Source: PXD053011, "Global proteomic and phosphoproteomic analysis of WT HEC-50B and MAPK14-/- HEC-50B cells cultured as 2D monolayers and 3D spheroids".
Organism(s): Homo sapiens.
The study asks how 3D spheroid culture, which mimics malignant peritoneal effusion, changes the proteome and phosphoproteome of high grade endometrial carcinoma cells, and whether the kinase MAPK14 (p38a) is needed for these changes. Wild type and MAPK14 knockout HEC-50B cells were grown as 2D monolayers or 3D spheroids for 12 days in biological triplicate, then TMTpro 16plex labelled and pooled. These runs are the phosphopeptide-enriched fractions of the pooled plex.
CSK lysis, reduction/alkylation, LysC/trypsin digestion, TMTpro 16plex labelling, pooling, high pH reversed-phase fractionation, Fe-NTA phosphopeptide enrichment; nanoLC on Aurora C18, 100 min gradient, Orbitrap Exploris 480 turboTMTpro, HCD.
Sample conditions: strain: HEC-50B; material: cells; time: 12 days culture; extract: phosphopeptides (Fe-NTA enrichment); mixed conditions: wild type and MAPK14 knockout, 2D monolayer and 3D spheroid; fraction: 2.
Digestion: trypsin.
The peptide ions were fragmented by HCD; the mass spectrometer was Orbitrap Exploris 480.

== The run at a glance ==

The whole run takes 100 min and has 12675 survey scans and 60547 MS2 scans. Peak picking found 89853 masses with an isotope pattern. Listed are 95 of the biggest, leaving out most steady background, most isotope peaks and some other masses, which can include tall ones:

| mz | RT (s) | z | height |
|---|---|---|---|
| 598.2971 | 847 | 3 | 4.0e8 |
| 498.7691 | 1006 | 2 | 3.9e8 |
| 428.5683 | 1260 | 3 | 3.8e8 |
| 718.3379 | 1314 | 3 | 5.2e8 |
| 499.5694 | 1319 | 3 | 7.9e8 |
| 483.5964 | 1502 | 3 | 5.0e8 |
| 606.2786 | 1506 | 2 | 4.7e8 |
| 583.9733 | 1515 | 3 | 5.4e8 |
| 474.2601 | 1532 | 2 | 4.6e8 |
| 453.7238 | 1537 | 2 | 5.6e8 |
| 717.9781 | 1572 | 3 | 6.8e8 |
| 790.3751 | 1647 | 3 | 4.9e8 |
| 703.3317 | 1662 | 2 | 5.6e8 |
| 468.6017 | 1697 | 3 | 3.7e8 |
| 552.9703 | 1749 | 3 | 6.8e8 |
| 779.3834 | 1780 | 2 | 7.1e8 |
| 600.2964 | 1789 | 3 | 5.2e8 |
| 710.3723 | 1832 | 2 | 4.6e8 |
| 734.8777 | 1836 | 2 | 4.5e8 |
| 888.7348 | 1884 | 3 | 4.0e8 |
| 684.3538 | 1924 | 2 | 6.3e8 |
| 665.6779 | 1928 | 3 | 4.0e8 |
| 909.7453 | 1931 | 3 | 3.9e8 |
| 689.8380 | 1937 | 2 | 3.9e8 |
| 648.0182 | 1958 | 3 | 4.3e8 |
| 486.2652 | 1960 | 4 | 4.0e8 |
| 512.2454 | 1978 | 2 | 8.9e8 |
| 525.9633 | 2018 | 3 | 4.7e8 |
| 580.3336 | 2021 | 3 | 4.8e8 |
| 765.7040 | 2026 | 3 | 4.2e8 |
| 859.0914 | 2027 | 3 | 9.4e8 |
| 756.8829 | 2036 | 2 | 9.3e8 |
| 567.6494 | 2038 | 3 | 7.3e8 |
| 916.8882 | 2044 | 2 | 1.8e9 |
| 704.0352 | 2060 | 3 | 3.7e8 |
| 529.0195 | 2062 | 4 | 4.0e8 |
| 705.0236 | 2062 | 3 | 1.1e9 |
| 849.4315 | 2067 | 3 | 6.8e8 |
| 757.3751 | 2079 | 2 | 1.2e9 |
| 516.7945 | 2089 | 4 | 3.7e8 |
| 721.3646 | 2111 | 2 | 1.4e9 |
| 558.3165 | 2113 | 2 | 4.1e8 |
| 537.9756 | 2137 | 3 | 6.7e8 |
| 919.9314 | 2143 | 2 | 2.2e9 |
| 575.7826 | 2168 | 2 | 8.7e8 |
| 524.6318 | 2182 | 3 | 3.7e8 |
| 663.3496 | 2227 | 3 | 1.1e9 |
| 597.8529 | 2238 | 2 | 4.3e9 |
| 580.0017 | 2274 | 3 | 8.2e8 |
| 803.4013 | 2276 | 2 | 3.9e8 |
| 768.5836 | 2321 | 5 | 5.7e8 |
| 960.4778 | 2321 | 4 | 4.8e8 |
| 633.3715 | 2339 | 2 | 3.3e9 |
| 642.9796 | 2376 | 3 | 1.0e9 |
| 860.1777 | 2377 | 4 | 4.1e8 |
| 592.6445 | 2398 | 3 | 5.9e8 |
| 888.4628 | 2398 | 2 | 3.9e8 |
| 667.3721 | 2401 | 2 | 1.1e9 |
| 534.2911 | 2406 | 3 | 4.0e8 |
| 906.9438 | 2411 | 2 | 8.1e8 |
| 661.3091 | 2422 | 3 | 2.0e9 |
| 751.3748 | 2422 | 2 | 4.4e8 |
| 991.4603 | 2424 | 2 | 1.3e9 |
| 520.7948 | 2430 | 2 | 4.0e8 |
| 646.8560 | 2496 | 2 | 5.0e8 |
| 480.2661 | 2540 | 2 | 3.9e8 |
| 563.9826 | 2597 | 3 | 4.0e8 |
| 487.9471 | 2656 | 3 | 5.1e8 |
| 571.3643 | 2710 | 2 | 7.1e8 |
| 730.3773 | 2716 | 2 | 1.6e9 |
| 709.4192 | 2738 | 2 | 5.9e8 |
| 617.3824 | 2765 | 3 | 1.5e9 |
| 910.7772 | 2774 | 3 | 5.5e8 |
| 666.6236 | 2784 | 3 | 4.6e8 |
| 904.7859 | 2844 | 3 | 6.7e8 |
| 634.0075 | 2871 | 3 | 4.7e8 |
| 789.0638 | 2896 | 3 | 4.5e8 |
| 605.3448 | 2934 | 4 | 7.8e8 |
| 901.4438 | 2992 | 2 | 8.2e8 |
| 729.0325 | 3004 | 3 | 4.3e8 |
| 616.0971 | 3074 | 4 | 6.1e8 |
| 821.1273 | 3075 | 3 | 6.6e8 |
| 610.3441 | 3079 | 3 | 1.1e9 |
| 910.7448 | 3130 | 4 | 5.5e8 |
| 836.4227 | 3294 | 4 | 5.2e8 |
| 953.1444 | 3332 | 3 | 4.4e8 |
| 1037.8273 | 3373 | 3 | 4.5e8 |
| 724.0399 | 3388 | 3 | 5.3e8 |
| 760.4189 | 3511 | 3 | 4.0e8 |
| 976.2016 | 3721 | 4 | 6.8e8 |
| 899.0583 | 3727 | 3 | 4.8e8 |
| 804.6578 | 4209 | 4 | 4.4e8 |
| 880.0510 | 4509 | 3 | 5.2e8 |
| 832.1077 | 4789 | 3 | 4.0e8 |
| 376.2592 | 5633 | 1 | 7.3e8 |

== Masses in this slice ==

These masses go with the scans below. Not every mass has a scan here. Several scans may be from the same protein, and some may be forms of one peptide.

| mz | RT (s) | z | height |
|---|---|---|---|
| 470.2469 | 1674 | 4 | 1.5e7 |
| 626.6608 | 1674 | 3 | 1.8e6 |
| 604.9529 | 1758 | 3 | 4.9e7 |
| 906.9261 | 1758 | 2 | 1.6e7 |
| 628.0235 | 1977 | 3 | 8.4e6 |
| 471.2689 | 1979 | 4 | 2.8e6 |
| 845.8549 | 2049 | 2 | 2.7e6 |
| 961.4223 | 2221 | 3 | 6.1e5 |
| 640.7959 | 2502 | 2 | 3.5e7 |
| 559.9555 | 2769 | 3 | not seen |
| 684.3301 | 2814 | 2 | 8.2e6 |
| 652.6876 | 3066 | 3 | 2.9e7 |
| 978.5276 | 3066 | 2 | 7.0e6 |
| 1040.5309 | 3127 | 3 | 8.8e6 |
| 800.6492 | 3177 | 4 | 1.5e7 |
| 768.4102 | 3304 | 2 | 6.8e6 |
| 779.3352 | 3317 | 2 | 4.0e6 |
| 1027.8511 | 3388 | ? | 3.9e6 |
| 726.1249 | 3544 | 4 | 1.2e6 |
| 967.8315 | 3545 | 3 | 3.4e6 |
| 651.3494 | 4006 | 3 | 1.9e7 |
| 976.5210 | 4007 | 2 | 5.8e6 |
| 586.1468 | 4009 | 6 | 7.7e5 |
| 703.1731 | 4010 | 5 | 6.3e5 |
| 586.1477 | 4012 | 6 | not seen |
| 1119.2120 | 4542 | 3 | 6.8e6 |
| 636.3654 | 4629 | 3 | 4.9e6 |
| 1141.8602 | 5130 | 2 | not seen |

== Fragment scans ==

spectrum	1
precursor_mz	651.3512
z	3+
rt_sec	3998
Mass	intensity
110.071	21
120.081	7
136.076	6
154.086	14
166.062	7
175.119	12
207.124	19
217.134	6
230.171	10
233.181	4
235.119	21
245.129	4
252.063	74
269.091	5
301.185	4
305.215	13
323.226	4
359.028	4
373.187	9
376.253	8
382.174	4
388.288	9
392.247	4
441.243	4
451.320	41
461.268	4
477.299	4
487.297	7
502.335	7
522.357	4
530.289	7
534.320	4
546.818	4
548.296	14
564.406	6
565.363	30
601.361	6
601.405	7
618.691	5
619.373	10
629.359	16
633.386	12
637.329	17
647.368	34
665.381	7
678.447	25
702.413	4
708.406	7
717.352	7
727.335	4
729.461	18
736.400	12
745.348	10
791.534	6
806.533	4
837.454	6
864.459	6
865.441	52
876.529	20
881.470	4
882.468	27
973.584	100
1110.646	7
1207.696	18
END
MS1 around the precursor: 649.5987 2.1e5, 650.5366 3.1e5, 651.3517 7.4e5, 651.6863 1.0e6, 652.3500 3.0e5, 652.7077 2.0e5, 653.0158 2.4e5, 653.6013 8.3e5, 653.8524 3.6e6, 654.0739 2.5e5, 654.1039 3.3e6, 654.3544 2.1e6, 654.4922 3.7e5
Ranking:
- (tmtpro)-SS(ph)SVPHPFQVTLLR (85%)
- (tmtpro)-SSS(ph)VPHPFQVTLLR (10%)
Source protein: Rho guanine nucleotide exchange factor 16 (ARHGEF16, Q5VV41)
Fragments explained for the leading candidate: 973.584 y(8); 647.368 b(4)-H3PO4; 110.071 immonium H; 876.529 y(7); 1207.696 y(10); 729.461 y(6); 548.296 b(3)-H3PO4; 305.215 tag ion; 175.119 y(1); 745.348 b(4); 373.187 int. PFQ; 1110.646 y(9); 120.081 immonium F; 601.405 y(5); 487.297 y(8)(2+); 717.352 a(4); 502.335 y(4); 618.691 precursor-H3PO4(3+); 727.335 b(4)-H2O; 546.818 y(9)-H2O(2+); 441.243 b(6)-H3PO4(2+); 392.247 b(1); 461.268 b(2)-H3PO4

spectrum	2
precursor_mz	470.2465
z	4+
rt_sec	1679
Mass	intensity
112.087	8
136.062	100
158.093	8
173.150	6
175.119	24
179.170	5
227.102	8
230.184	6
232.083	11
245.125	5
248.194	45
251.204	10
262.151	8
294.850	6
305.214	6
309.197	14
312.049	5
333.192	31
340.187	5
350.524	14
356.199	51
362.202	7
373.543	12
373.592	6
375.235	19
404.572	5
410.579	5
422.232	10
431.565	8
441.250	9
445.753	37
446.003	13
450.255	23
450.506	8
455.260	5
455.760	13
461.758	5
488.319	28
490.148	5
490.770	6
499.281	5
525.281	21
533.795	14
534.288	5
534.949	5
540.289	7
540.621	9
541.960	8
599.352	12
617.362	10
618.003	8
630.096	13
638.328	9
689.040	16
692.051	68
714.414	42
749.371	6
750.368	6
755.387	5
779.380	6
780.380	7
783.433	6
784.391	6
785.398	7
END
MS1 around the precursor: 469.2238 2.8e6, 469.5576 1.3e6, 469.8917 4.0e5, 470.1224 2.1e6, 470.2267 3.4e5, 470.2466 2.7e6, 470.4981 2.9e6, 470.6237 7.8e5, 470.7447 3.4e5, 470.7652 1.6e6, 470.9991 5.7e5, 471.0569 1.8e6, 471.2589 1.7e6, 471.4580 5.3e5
Ranking:
- (tmtpro)-RQHRDS(ph)PEILSR (99%)
Source protein: Alsin (ALS2, Q96Q42)
Peaks accounted for: 714.414 y(6); 445.753 precursor-H3PO4(4+); 333.192 b(5)(3+); 488.319 y(4); 175.119 y(1); 375.235 y(3); 533.795 b(6)-H3PO4(2+); 446.003 precursor-H3PO4(4+) M+1; 599.352 y(5)-H2O; 617.362 y(5); 262.151 y(2); 158.093 y(1)-NH3; 112.087 immonium R-NH3; 783.433 y(7)-H3PO4; 490.770 b(5)-NH3(2+); 294.850 b(4)(3+); 305.214 tag ion; 340.187 int. PEI; 245.125 y(2)-NH3; 499.281 b(5)(2+)

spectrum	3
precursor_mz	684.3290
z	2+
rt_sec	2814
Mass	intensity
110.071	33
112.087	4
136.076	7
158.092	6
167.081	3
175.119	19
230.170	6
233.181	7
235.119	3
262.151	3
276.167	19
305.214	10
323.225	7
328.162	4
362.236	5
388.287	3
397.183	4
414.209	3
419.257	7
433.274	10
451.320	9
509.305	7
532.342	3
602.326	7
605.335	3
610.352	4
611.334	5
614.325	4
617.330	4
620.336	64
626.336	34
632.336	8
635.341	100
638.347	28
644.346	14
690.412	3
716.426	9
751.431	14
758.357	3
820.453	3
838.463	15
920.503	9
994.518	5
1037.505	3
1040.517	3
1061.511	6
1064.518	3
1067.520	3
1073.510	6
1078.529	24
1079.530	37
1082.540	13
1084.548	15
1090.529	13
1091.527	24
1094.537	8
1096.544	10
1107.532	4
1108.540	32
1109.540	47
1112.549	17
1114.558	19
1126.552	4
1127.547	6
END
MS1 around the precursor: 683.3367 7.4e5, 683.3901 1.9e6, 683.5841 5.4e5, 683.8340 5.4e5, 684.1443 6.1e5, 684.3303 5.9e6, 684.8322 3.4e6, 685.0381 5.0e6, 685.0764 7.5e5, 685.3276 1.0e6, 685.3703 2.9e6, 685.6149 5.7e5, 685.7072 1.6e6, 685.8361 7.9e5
Ranking:
- (tmtpro)-GFELSSS(ph)TR (80%)
- (tmtpro)-GFELSS(ph)STR (15%)
Source protein: Phosphatidylinositol 4-phosphate 3-kinase C2 domain-containing subunit alpha (PIK3C2A, O00443)
Fragments explained for the leading candidate: 635.341 precursor-H3PO4(2+); 620.336 b(3)-H2O; 638.347 b(3); 276.167 y(2); 175.119 y(1); 838.463 b(5); 751.431 b(4); 305.214 tag ion; 632.336 y(6)-H3PO4; 509.305 b(2); 158.092 y(1)-NH3; 994.518 b(7)-H3PO4; 362.236 b(1); 610.352 a(3); 112.087 immonium R-NH3; 820.453 b(5)-H2O

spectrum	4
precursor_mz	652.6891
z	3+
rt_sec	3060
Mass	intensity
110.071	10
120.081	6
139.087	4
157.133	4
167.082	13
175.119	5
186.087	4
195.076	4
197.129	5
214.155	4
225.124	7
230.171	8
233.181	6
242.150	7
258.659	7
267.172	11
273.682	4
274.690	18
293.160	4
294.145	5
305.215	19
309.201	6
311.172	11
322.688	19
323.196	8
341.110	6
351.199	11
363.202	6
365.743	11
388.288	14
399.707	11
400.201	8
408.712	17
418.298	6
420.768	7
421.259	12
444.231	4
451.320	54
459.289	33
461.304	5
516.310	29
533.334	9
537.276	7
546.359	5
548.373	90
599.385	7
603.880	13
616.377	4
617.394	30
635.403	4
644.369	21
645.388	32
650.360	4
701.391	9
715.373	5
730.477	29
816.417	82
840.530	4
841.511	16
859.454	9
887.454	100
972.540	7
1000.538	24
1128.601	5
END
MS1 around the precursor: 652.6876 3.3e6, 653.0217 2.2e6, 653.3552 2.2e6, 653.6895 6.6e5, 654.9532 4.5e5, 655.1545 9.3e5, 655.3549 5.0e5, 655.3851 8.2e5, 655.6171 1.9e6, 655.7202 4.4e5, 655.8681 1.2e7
Ranking:
- (tmtpro)-PGGQGDAIQLS(ph)PK(tmtpro) (99%)
Source protein: Rho guanine nucleotide exchange factor 16 (ARHGEF16, Q5VV41)
Peaks accounted for: 887.454 b(7); 548.373 y(2); 816.417 b(6); 451.320 y(1); 459.289 b(2); 617.394 y(3)-H3PO4; 516.310 b(3); 730.477 y(4)-H3PO4; 1000.538 b(8); 644.369 b(4); 305.215 tag ion; 274.690 y(2)(2+); 365.743 y(4)-H3PO4(2+); 701.391 b(5); 859.454 a(7); 242.150 int. IQ; 972.540 a(8); 309.201 y(3)-H3PO4(2+); 1128.601 b(9); 715.373 y(3); 186.087 int. GQ; 616.377 a(4); 214.155 int. IQ-CO

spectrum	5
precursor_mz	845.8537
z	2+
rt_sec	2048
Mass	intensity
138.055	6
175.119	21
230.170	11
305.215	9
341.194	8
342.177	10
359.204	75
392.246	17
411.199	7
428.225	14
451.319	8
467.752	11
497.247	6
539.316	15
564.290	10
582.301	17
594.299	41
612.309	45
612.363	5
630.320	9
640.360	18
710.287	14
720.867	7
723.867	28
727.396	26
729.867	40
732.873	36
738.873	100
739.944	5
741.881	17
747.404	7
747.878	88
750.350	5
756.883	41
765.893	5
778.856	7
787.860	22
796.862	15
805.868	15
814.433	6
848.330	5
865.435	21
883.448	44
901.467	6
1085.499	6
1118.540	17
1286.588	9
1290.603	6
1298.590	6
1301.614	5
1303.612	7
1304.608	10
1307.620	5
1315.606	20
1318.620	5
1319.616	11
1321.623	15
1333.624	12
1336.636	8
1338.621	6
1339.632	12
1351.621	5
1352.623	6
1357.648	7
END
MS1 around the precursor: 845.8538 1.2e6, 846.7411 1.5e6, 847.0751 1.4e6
Ranking:
- (tmtpro)-SFTSSS(ph)PSS(ph)PSR (95%)
Source protein: Isoform 3 of Sorbin and SH3 domain-containing protein 2 (SORBS2, O94875-3) (or a close relative)
Peaks accounted for: 359.204 y(3); 612.309 y(6)-H3PO4; 883.448 b(6)-H3PO4; 727.396 b(4); 175.119 y(1); 640.360 b(3); 392.246 b(1); 796.862 precursor-H3PO4(2+); 539.316 b(2); 428.225 y(4)-H3PO4; 710.287 y(6); 342.177 y(3)-NH3; 305.215 tag ion; 341.194 y(3)-H2O; 814.433 b(5); 612.363 a(3)

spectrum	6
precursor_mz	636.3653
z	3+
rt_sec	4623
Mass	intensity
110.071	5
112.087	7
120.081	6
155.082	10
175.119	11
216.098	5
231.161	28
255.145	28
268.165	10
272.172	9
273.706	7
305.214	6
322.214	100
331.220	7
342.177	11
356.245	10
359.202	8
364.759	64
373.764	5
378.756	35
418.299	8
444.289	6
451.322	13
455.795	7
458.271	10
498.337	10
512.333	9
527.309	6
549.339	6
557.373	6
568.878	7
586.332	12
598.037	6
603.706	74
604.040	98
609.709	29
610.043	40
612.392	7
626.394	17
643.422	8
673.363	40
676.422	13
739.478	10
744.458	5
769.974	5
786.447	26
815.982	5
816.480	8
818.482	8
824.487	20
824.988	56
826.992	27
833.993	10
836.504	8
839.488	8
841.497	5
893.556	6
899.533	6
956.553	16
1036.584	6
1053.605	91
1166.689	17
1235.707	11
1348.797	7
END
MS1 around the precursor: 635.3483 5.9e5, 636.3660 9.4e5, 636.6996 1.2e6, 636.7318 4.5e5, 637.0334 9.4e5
Ranking:
- (tmtpro)-RLS(ph)LPGLLSQVSPR (99%)
Source protein: Alsin (ALS2, Q96Q42)
Peaks accounted for: 322.214 b(3)-H3PO4(2+); 604.040 precursor-H3PO4(3+) M+1; 1053.605 y(10); 603.706 precursor-H3PO4(3+); 673.363 y(6); 378.756 b(4)-H3PO4(2+); 255.145 y(2)-NH3; 231.161 b(1)(2+); 786.447 y(7); 1166.689 y(11); 956.553 y(9); 676.422 b(10)-H3PO4(2+); 586.332 y(5); 175.119 y(1); 1235.707 y(12)-H3PO4; 342.177 y(3)-NH3; 458.271 y(4); 155.082 int. PG; 268.165 int. LPG; 512.333 b(7)-H3PO4(2+); 272.172 y(2); 359.202 y(3); 643.422 b(3)-H3PO4; 568.878 b(8)-H3PO4(2+); 612.392 b(9)-H3PO4(2+); 1348.797 y(13)-H3PO4; 455.795 b(6)-H3PO4(2+); 112.087 immonium R-NH3; 899.533 y(8); 527.309 y(10)(2+); 557.373 b(2)-NH3; 1036.584 y(10)-NH3; 305.214 tag ion; 216.098 int. SQ

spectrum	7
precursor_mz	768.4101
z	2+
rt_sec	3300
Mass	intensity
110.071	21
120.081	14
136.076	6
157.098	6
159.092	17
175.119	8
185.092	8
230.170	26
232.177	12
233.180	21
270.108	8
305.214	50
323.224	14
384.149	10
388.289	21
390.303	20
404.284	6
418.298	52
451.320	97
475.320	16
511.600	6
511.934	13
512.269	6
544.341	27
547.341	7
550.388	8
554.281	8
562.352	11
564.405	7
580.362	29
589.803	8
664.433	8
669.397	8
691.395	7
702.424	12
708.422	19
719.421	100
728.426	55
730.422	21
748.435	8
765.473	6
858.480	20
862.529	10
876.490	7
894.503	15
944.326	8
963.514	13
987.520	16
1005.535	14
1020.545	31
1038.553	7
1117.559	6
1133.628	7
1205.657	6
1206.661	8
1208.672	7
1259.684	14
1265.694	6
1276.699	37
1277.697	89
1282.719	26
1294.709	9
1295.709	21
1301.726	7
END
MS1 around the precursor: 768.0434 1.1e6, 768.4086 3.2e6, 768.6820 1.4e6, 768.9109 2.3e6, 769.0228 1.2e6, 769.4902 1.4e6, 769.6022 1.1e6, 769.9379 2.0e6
Ranking:
- (tmtpro)-LGS(ph)WQEK(tmtpro) (95%)
Source protein: Rho GTPase-activating protein 27 (ARHGAP27, Q6ZUM4)
Peaks accounted for: 719.421 precursor-H3PO4(2+); 451.320 y(1); 418.298 b(1); 305.214 tag ion; 1020.545 y(6)-H3PO4; 580.362 y(2); 544.341 b(3)-H3PO4; 730.422 b(4)-H3PO4; 390.303 a(1); 858.480 b(5)-H3PO4; 708.422 y(3); 159.092 immonium W; 475.320 b(2); 987.520 b(6)-H3PO4; 894.503 y(4); 963.514 y(5)-H3PO4; 562.352 y(2)-H2O; 691.395 y(3)-NH3; 876.490 y(4)-H2O

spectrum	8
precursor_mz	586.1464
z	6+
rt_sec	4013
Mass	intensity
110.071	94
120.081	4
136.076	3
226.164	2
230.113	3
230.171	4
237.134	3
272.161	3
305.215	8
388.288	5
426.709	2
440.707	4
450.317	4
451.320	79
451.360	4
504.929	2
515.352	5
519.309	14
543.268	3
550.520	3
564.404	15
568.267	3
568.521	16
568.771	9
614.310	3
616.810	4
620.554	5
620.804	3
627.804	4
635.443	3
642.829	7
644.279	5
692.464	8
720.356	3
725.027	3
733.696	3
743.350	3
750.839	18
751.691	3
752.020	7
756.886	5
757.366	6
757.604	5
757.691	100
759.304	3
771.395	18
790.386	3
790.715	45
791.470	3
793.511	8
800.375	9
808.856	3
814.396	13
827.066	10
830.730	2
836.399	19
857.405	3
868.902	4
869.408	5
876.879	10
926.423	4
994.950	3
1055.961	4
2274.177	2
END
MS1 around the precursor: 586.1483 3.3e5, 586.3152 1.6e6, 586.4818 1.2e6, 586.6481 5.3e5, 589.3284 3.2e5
Ranking:
- (tmtpro)-VDHDERLDLDDGRWEDVHVITGALK(tmtpro) (99%)
Source protein: Rho GTPase-activating protein 27 (ARHGAP27, Q6ZUM4)
Peaks accounted for: 757.691 b(16)(3+); 110.071 immonium H; 451.320 y(1); 790.715 b(17)(3+); 836.399 b(18)(3+); 771.395 b(4); 564.404 y(2); 519.309 b(2); 814.396 b(11)(2+); 692.464 y(4); 305.215 tag ion; 793.511 y(5); 642.829 b(8)(2+); 756.886 b(10)(2+); 272.161 int. ITG; 230.113 int. TGA; 614.310 b(13)(3+); 543.268 b(11)(3+); 635.443 y(3); 237.134 int. VH; 226.164 y(1)(2+); 504.929 b(10)(3+)

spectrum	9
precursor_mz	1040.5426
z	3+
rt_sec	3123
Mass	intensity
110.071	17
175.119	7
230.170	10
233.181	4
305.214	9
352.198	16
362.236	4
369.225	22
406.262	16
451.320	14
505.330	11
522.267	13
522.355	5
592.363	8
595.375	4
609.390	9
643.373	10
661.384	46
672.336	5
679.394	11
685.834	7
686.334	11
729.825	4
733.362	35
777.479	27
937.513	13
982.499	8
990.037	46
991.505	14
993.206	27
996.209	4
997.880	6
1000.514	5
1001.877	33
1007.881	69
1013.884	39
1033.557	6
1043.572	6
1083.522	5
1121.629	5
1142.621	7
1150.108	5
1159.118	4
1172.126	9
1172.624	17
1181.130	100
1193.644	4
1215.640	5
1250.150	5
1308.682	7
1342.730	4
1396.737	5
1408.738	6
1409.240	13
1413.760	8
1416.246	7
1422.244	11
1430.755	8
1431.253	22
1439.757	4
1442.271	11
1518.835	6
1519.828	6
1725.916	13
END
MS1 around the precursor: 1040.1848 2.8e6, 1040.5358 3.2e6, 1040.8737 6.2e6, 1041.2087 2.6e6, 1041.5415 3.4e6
Ranking:
- (tmtpro)-TVSS(ph)PPTSPRPGSAATVSASTSNIIPPR (50%)
- (tmtpro)-TVSSPPTS(ph)PRPGSAATVSASTSNIIPPR (35%)
- (tmtpro)-TVSSPPT(ph)SPRPGSAATVSASTSNIIPPR (5%)
Source protein: Signal recognition particle subunit SRP72 (SRP72, O76094)
Fragments explained for the leading candidate: 1181.130 y(24)(2+); 1007.881 precursor-H3PO4(3+); 990.037 y(20)(2+); 661.384 b(4)-H3PO4; 369.225 y(3); 1172.624 y(24)-NH3(2+); 352.198 y(3)-NH3; 406.262 b(1); 1725.916 y(18); 505.330 b(2); 1172.126 y(24)-H2O(2+); 305.214 tag ion; 592.363 b(3); 1413.760 y(14); 1308.682 y(27)-H3PO4(2+); 1142.621 y(11); 175.119 y(1); 1043.572 b(8)-H3PO4; 1033.557 y(21)(2+); 1215.640 y(25)-H3PO4(2+); 1396.737 y(14)-NH3; 1342.730 y(13)

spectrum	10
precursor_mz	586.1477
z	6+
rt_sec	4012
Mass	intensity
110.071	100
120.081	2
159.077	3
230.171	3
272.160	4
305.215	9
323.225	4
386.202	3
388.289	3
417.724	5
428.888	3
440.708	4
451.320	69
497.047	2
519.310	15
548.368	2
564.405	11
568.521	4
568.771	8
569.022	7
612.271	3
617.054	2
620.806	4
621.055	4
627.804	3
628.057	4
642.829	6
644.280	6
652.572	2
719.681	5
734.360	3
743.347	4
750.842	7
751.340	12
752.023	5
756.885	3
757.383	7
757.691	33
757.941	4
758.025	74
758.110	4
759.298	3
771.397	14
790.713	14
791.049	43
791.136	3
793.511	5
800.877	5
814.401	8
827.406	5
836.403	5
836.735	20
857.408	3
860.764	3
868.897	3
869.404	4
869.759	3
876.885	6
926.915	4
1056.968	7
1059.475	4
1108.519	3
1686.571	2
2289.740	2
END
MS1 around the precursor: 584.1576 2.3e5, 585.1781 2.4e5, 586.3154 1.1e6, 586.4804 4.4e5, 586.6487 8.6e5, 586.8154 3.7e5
Same precursor as scan 8 and at about the same time. The peaks in common include that scan's b(10)(2+), b(11)(2+), b(16)(3+), b(17)(3+), b(18)(3+), y(1), y(2) and y(5).
Ranking:
- (tmtpro)-VDHDERLDLDDGRWEDVHVITGALK(tmtpro) (90%)
Source protein: Rho GTPase-activating protein 27 (ARHGAP27, Q6ZUM4)
Peaks accounted for: 110.071 immonium H; 758.025 b(16)(3+) M+1; 451.320 y(1); 757.691 b(16)(3+); 519.310 b(2); 771.397 b(4); 790.713 b(17)(3+); 564.405 y(2); 305.215 tag ion; 814.401 b(11)(2+); 642.829 b(8)(2+); 836.403 b(18)(3+); 793.511 y(5); 272.160 int. ITG; 159.077 int. TG; 756.885 b(10)(2+); 428.888 b(8)(3+); 386.202 b(4)(2+)

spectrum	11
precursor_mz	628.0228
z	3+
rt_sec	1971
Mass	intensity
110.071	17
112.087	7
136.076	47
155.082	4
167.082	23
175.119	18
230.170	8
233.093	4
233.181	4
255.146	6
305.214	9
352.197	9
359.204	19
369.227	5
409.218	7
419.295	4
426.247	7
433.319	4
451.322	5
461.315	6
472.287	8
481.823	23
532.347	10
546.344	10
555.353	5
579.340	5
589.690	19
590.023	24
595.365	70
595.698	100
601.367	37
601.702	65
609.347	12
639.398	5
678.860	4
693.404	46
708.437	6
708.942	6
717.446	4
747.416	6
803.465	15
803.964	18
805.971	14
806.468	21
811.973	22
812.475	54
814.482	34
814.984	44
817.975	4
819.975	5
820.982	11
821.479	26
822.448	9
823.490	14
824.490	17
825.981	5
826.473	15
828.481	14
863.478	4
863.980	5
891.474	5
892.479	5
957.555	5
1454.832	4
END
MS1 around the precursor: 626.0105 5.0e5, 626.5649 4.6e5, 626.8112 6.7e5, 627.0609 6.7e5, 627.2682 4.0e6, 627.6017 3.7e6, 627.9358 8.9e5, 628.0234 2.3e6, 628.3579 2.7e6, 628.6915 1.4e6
Ranking:
- (tmtpro)-RK(tmtpro)S(ph)EPAVGPPR (99%)
Source protein: Isoform 3 of Sorbin and SH3 domain-containing protein 2 (SORBS2, O94875-3) (or a close relative)
Peaks accounted for: 595.698 precursor-H3PO4(3+) M+1; 595.365 precursor-H3PO4(3+); 693.404 y(7); 481.823 b(3)-H3PO4(2+); 175.119 y(1); 546.344 b(4)-H3PO4(2+); 822.448 y(8); 352.197 y(3)-NH3; 305.214 tag ion; 112.087 immonium R-NH3; 426.247 y(4); 409.218 y(4)-NH3; 461.315 b(1); 255.146 y(2)-NH3; 708.942 b(8)-H3PO4(2+) M+1; 708.437 b(8)-H3PO4(2+); 369.227 y(3); 892.479 y(9)-H3PO4 M+1; 891.474 y(9)-H3PO4; 433.319 a(1)

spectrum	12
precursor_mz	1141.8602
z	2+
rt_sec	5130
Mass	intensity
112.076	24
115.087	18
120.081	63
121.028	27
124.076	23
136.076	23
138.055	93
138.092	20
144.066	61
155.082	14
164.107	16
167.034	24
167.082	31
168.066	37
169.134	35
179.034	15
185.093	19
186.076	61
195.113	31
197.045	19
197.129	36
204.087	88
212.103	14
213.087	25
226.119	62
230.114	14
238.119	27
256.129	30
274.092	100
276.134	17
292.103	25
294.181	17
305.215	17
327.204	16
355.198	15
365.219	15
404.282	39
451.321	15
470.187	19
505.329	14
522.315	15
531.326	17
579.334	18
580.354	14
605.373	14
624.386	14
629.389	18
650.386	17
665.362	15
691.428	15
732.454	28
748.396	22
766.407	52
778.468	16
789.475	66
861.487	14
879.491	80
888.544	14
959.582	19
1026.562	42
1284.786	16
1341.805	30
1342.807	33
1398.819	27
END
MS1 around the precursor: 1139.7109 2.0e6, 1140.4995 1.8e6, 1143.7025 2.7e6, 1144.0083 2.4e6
Ranking: unassigned

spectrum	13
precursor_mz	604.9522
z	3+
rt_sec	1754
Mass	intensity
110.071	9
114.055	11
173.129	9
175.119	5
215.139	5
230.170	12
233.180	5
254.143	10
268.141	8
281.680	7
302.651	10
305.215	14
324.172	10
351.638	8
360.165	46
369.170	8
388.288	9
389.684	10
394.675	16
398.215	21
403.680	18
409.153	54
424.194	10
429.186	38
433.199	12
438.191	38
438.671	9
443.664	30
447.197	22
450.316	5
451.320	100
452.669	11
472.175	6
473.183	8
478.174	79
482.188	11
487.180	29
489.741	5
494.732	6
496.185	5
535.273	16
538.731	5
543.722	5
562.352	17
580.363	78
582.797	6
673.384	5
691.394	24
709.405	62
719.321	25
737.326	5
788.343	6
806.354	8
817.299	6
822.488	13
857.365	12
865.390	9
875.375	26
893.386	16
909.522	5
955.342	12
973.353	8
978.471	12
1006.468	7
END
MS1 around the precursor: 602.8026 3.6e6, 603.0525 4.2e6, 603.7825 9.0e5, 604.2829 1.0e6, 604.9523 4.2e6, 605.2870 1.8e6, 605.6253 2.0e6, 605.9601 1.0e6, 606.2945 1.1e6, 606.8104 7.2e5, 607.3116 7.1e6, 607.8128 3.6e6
Ranking:
- (ac)-AQRHS(ph)DSSLEEK(tmtpro) (99%)
Source protein: Rho guanine nucleotide exchange factor 16 (ARHGEF16, Q5VV41)
Peaks accounted for: 451.320 y(1); 580.363 y(2); 709.405 y(3); 409.153 b(6)(2+); 360.165 b(6)-H3PO4(2+); 443.664 b(7)-H2O(2+); 487.180 b(8)-H2O(2+); 719.321 b(6)-H3PO4; 691.394 y(3)-H2O; 447.197 b(8)-H3PO4(2+); 398.215 b(3); 403.680 b(7)-H3PO4(2+); 562.352 y(2)-H2O; 893.386 b(8)-H3PO4; 535.273 b(4); 305.215 tag ion; 822.488 y(4); 452.669 b(7)(2+); 114.055 b(1); 302.651 b(5)-H3PO4(2+); 110.071 immonium H; 268.141 b(4)(2+); 806.354 b(7)-H3PO4; 973.353 b(8)-H2O; 351.638 b(5)(2+); 281.680 y(2)-H2O(2+); 1006.468 b(9)-H3PO4; 817.299 b(6); 909.522 y(5); 496.185 b(8)(2+); 543.722 b(9)-H2O(2+)

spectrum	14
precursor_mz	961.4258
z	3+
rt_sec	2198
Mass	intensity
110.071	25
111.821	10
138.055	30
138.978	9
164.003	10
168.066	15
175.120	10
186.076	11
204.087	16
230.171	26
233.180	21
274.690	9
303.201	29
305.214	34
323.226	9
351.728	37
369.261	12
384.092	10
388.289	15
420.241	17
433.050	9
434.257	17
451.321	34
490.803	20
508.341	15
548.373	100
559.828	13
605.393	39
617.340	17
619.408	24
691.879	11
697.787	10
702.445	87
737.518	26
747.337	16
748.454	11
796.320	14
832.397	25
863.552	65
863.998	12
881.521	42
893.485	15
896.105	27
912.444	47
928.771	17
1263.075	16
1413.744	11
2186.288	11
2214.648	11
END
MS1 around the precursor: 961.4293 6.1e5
Ranking:
- (tmtpro)-DDRSDIESSS(ph)DEEDSEPPGK(tmtpro) (80%)
Source protein: Ceramide synthase 6 (CERS6, Q6ZMG9), if the peptide is right
Peaks accounted for: 702.445 y(4); 605.393 y(3); 351.728 y(4)(2+); 451.321 y(1); 305.214 tag ion; 303.201 y(3)(2+); 928.771 precursor-H3PO4(3+); 420.241 b(1); 747.337 b(11)-H3PO4(2+); 508.341 y(2); 796.320 b(11)(2+)

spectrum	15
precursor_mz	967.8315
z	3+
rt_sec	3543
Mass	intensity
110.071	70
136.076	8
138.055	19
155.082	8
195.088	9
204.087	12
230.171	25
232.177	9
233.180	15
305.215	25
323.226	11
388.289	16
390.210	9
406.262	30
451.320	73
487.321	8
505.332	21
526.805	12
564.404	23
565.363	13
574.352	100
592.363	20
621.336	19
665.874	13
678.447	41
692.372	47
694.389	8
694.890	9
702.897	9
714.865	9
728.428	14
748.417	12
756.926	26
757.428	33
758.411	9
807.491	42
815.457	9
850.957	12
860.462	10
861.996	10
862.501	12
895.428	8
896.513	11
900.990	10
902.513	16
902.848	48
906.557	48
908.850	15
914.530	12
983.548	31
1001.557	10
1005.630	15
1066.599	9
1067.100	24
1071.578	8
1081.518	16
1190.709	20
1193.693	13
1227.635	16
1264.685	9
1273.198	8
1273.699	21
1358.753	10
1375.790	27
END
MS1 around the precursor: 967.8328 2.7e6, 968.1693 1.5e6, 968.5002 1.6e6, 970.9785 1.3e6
Ranking:
- (tmtpro)-TVS(ph)PGSVS(ph)PIHGQGQVVENLK(tmtpro) (95%)
Source protein: Intersectin-2 (ITSN2, Q9NZM3)
Peaks accounted for: 574.352 b(3)-H3PO4; 451.320 y(1); 110.071 immonium H; 906.557 y(5); 807.491 y(4); 678.447 y(3); 757.428 y(11)(2+) M+1; 406.262 b(1); 1375.790 y(10); 756.926 y(11)(2+); 305.215 tag ion; 564.404 y(2); 505.332 b(2); 1190.709 y(8); 1081.518 b(8)-H3PO4; 1005.630 y(6); 728.428 b(5)-H3PO4; 748.417 y(11)-NH3(2+); 862.501 y(13)(2+) M+1; 914.530 b(7)-H3PO4; 896.513 y(14)-H3PO4(2+); 1358.753 y(10)-NH3; 861.996 y(13)(2+); 714.865 b(11)-H3PO4(2+); 815.457 b(6)-H3PO4; 1066.599 y(18)-H3PO4(2+); 195.088 int. HG; 487.321 b(2)-H2O; 155.082 int. PG; 895.428 b(6)-H2O

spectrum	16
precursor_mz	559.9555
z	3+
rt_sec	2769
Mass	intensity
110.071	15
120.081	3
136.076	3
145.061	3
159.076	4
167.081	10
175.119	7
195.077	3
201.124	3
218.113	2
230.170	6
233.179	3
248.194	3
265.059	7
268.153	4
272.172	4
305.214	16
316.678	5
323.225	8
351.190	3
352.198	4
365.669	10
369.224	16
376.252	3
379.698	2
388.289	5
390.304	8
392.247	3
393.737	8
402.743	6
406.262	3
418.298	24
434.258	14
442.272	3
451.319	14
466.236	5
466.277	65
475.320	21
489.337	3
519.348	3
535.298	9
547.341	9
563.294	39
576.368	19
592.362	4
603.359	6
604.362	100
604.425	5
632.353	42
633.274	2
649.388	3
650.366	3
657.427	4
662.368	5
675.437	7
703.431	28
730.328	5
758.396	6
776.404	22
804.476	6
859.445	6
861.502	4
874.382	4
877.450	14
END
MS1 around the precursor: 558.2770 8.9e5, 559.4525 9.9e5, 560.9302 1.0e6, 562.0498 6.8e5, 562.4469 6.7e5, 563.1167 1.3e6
Ranking:
- (tmtpro)-LGEVTGSPS(ph)PPPR (99%)
Source protein: Isoform 3 of Sorbin and SH3 domain-containing protein 2 (SORBS2, O94875-3) (or a close relative)
Peaks accounted for: 604.362 b(3); 466.277 y(4); 632.353 y(6)-H3PO4; 703.431 b(4); 418.298 b(1); 776.404 y(8)-H3PO4; 475.320 b(2); 576.368 a(3); 369.224 y(3); 305.214 tag ion; 877.450 y(9)-H3PO4; 365.669 y(6)(2+); 535.298 y(5)-H3PO4; 390.304 a(1); 675.437 a(4); 265.059 int. PS(ph); 175.119 y(1); 804.476 b(5); 316.678 y(6)-H3PO4(2+); 730.328 y(6); 272.172 y(2); 268.153 y(5)-H3PO4(2+); 861.502 b(6); 352.198 y(3)-NH3; 159.076 int. TG; 874.382 y(8); 145.061 int. GS; 201.124 int. VT; 633.274 y(5)

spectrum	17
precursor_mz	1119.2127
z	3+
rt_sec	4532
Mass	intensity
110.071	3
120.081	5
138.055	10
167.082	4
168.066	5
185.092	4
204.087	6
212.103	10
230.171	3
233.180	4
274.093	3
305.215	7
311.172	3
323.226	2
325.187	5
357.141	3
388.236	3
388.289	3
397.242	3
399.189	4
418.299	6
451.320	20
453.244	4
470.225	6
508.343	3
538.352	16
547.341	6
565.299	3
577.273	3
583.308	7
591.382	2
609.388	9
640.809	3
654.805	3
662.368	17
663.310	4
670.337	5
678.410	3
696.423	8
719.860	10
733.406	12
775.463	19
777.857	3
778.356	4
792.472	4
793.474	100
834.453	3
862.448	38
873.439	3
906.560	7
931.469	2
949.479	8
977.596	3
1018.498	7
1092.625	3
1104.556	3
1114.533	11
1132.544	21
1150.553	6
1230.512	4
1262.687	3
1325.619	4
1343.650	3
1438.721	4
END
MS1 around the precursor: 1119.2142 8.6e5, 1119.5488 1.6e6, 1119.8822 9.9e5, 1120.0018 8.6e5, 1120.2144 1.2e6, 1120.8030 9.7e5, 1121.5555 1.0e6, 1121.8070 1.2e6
Ranking:
- (tmtpro)-LEDAESS(ph)NPNLQSLLS(ph)TDALPSASK(tmtpro) (45%)
- (tmtpro)-LEDAESS(ph)NPNLQS(ph)LLSTDALPSASK(tmtpro) (25%)
- (tmtpro)-LEDAESS(ph)NPNLQSLLST(ph)DALPSASK(tmtpro) (20%)
Source protein: Histone chaperone ASF1A (ASF1A, Q9Y294)
Fragments explained for the leading candidate: 793.474 y(5); 862.448 b(5); 1132.544 b(8)-H3PO4; 451.320 y(1); 775.463 y(5)-H2O; 662.368 b(3); 538.352 y(2); 733.406 b(4); 212.103 int. NP; 609.388 y(3); 696.423 y(4); 949.479 b(6); 906.560 y(6); 305.215 tag ion; 1018.498 b(7)-H3PO4; 418.299 b(1); 547.341 b(2); 325.187 int. PNL; 167.082 int. PS-H2O; 1230.512 b(8); 185.092 int. PS; 453.244 int. PNLQ; 977.596 y(7); 397.242 y(5)(2+); 388.236 y(5)-H2O(2+); 1262.687 y(10)-H3PO4; 1092.625 y(8); 834.453 a(5); 1343.650 b(10)-H3PO4; 678.410 y(4)-H2O; 931.469 b(6)-H2O; 591.382 y(3)-H2O

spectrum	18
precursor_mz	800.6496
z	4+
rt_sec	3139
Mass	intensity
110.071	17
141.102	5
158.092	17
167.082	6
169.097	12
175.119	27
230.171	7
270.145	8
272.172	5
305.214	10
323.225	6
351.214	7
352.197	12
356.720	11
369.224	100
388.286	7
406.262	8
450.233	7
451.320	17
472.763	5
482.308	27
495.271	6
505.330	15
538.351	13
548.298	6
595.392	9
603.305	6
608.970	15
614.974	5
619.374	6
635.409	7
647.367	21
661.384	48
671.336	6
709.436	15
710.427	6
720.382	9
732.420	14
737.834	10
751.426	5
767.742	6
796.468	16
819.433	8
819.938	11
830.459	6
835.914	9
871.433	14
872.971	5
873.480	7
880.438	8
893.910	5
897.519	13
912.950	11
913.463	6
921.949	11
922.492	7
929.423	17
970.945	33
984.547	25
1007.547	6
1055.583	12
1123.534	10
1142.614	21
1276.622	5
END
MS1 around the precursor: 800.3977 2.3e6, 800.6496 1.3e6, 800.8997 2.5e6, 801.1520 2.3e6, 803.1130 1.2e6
Ranking:
- (tmtpro)-TVSS(ph)PPTS(ph)PRPGSAATVSASTSNIIPPR (70%)
- (tmtpro)-TVS(ph)SPPTS(ph)PRPGSAATVSASTSNIIPPR (15%)
- (tmtpro)-TVSS(ph)PPT(ph)SPRPGSAATVSASTSNIIPPR (10%)
Source protein: Signal recognition particle subunit SRP72 (SRP72, O76094)
Fragments explained for the leading candidate: 369.224 y(3); 661.384 b(4)-H3PO4; 970.945 b(16)-H2O(2+); 482.308 y(4); 175.119 y(1); 984.547 y(9); 1142.614 y(11); 929.423 b(15)(2+); 158.092 y(1)-NH3; 796.468 y(7); 709.436 y(6); 505.330 b(2); 897.519 y(8); 352.197 y(3)-NH3; 1055.583 y(10); 737.834 b(10)(2+); 305.214 tag ion; 1123.534 b(8)-H3PO4; 595.392 y(5); 406.262 b(1); 880.438 b(15)-H3PO4(2+); 351.214 y(3)-H2O; 893.910 b(14)(2+); 272.172 y(2)

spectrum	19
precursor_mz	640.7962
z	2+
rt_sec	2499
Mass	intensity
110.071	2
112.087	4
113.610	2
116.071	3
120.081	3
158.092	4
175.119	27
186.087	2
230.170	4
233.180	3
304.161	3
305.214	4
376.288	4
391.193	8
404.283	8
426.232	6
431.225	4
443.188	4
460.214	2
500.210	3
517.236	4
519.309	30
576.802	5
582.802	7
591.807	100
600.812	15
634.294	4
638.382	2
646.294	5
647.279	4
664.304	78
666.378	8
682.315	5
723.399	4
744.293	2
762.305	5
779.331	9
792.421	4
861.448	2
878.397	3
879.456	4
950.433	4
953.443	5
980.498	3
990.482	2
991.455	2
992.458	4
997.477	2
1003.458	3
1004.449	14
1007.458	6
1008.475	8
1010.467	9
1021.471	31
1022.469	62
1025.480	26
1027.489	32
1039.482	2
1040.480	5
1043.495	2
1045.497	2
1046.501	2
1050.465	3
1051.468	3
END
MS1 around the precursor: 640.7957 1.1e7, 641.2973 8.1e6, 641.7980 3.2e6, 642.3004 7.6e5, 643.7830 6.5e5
Ranking:
- (tmtpro)-VDFGS(ph)SER (98%)
Source protein: Rho GTPase-activating protein 27 (ARHGAP27, Q6ZUM4)
Peaks accounted for: 591.807 precursor-H3PO4(2+); 664.304 y(6)-H3PO4; 519.309 b(2); 175.119 y(1); 779.331 y(7)-H3PO4; 391.193 y(3); 666.378 b(3); 404.283 b(1); 517.236 y(5)-H3PO4; 158.092 y(1)-NH3; 305.214 tag ion; 112.087 immonium R-NH3; 792.421 b(5)-H3PO4; 723.399 b(4); 376.288 a(1); 879.456 b(6)-H3PO4; 120.081 immonium F; 304.161 y(2); 460.214 y(4)-H3PO4; 638.382 a(3)

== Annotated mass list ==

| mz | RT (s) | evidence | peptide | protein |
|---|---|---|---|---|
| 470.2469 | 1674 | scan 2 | (tmtpro)-RQHRDS(ph)PEILSR | ALS2 |
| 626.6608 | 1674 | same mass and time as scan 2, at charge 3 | (tmtpro)-RQHRDS(ph)PEILSR | ALS2 |
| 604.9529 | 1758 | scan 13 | (ac)-AQRHS(ph)DSSLEEK(tmtpro) | ARHGEF16 |
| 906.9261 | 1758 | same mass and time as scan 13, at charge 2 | (ac)-AQRHS(ph)DSSLEEK(tmtpro) | ARHGEF16 |
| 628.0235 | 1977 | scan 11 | (tmtpro)-RK(tmtpro)S(ph)EPAVGPPR | SORBS2 (or a close relative) |
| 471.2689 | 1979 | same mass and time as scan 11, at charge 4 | (tmtpro)-RK(tmtpro)S(ph)EPAVGPPR | SORBS2 (or a close relative) |
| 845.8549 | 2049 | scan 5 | (tmtpro)-SFTSSS(ph)PSS(ph)PSR | SORBS2 (or a close relative) |
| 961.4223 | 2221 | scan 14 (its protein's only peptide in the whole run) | (tmtpro)-DDRSDIESSS(ph)DEEDSEPPGK(tmtpro) (uncertain) | CERS6, if the peptide is right (rests on one peptide) |
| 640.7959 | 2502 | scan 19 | (tmtpro)-VDFGS(ph)SER | ARHGAP27 |
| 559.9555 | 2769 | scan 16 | (tmtpro)-LGEVTGSPS(ph)PPPR | SORBS2 (or a close relative) |
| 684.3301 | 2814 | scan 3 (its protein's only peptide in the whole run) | (tmtpro)-GFELSSS(ph)TR (site uncertain) | PIK3C2A (rests on one peptide) |
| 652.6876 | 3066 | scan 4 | (tmtpro)-PGGQGDAIQLS(ph)PK(tmtpro) | ARHGEF16 |
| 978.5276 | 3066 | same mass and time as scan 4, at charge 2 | (tmtpro)-PGGQGDAIQLS(ph)PK(tmtpro) | ARHGEF16 |
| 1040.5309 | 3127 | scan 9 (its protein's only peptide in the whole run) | (tmtpro)-TVSS(ph)PPTSPRPGSAATVSASTSNIIPPR (site uncertain) | SRP72 (rests on one peptide) |
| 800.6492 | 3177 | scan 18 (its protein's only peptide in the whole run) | (tmtpro)-TVSS(ph)PPTS(ph)PRPGSAATVSASTSNIIPPR (site uncertain) | SRP72 (rests on one peptide) |
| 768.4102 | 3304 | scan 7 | (tmtpro)-LGS(ph)WQEK(tmtpro) | ARHGAP27 |
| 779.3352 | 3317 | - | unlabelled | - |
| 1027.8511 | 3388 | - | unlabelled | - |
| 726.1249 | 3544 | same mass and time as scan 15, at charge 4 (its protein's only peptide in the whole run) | (tmtpro)-TVS(ph)PGSVS(ph)PIHGQGQVVENLK(tmtpro) | ITSN2 (rests on one peptide) |
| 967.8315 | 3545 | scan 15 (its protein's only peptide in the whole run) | (tmtpro)-TVS(ph)PGSVS(ph)PIHGQGQVVENLK(tmtpro) | ITSN2 (rests on one peptide) |
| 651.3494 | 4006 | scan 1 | (tmtpro)-SS(ph)SVPHPFQVTLLR (site uncertain) | ARHGEF16 |
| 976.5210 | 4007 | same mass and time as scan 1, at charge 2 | (tmtpro)-SS(ph)SVPHPFQVTLLR (site uncertain) | ARHGEF16 |
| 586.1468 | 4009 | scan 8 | (tmtpro)-VDHDERLDLDDGRWEDVHVITGALK(tmtpro) | ARHGAP27 |
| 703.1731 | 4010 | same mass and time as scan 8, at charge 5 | (tmtpro)-VDHDERLDLDDGRWEDVHVITGALK(tmtpro) | ARHGAP27 |
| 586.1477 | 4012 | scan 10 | (tmtpro)-VDHDERLDLDDGRWEDVHVITGALK(tmtpro) | ARHGAP27 |
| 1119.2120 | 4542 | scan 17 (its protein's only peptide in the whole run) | (tmtpro)-LEDAESS(ph)NPNLQSLLS(ph)TDALPSASK(tmtpro) (site uncertain) | ASF1A (rests on one peptide) |
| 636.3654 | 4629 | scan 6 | (tmtpro)-RLS(ph)LPGLLSQVSPR | ALS2 |
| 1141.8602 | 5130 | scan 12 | unlabelled | - |

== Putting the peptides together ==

- Scans 1, 4 and 13: 3 peptides of Rho guanine nucleotide exchange factor 16 (ARHGEF16, Q5VV41). These scans cover residues 2-13, 164-176 and 576-589 of its 709 residues.
- Scans 2 and 6: 2 peptides of Alsin (ALS2, Q96Q42). These scans cover residues 481-494 and 1330-1341 of its 1657 residues.
- Scans 5, 11 and 16: 3 peptides of Isoform 3 of Sorbin and SH3 domain-containing protein 2 (SORBS2, O94875-3). These scans cover residues 252-264, 329-339 and 366-377 of its 645 residues. Each could also come from a close relative.
- Scans 7, 8, 10 and 19: 3 peptides of Rho GTPase-activating protein 27 (ARHGAP27, Q6ZUM4). These scans cover residues 628-642 and 748-772 of its 889 residues.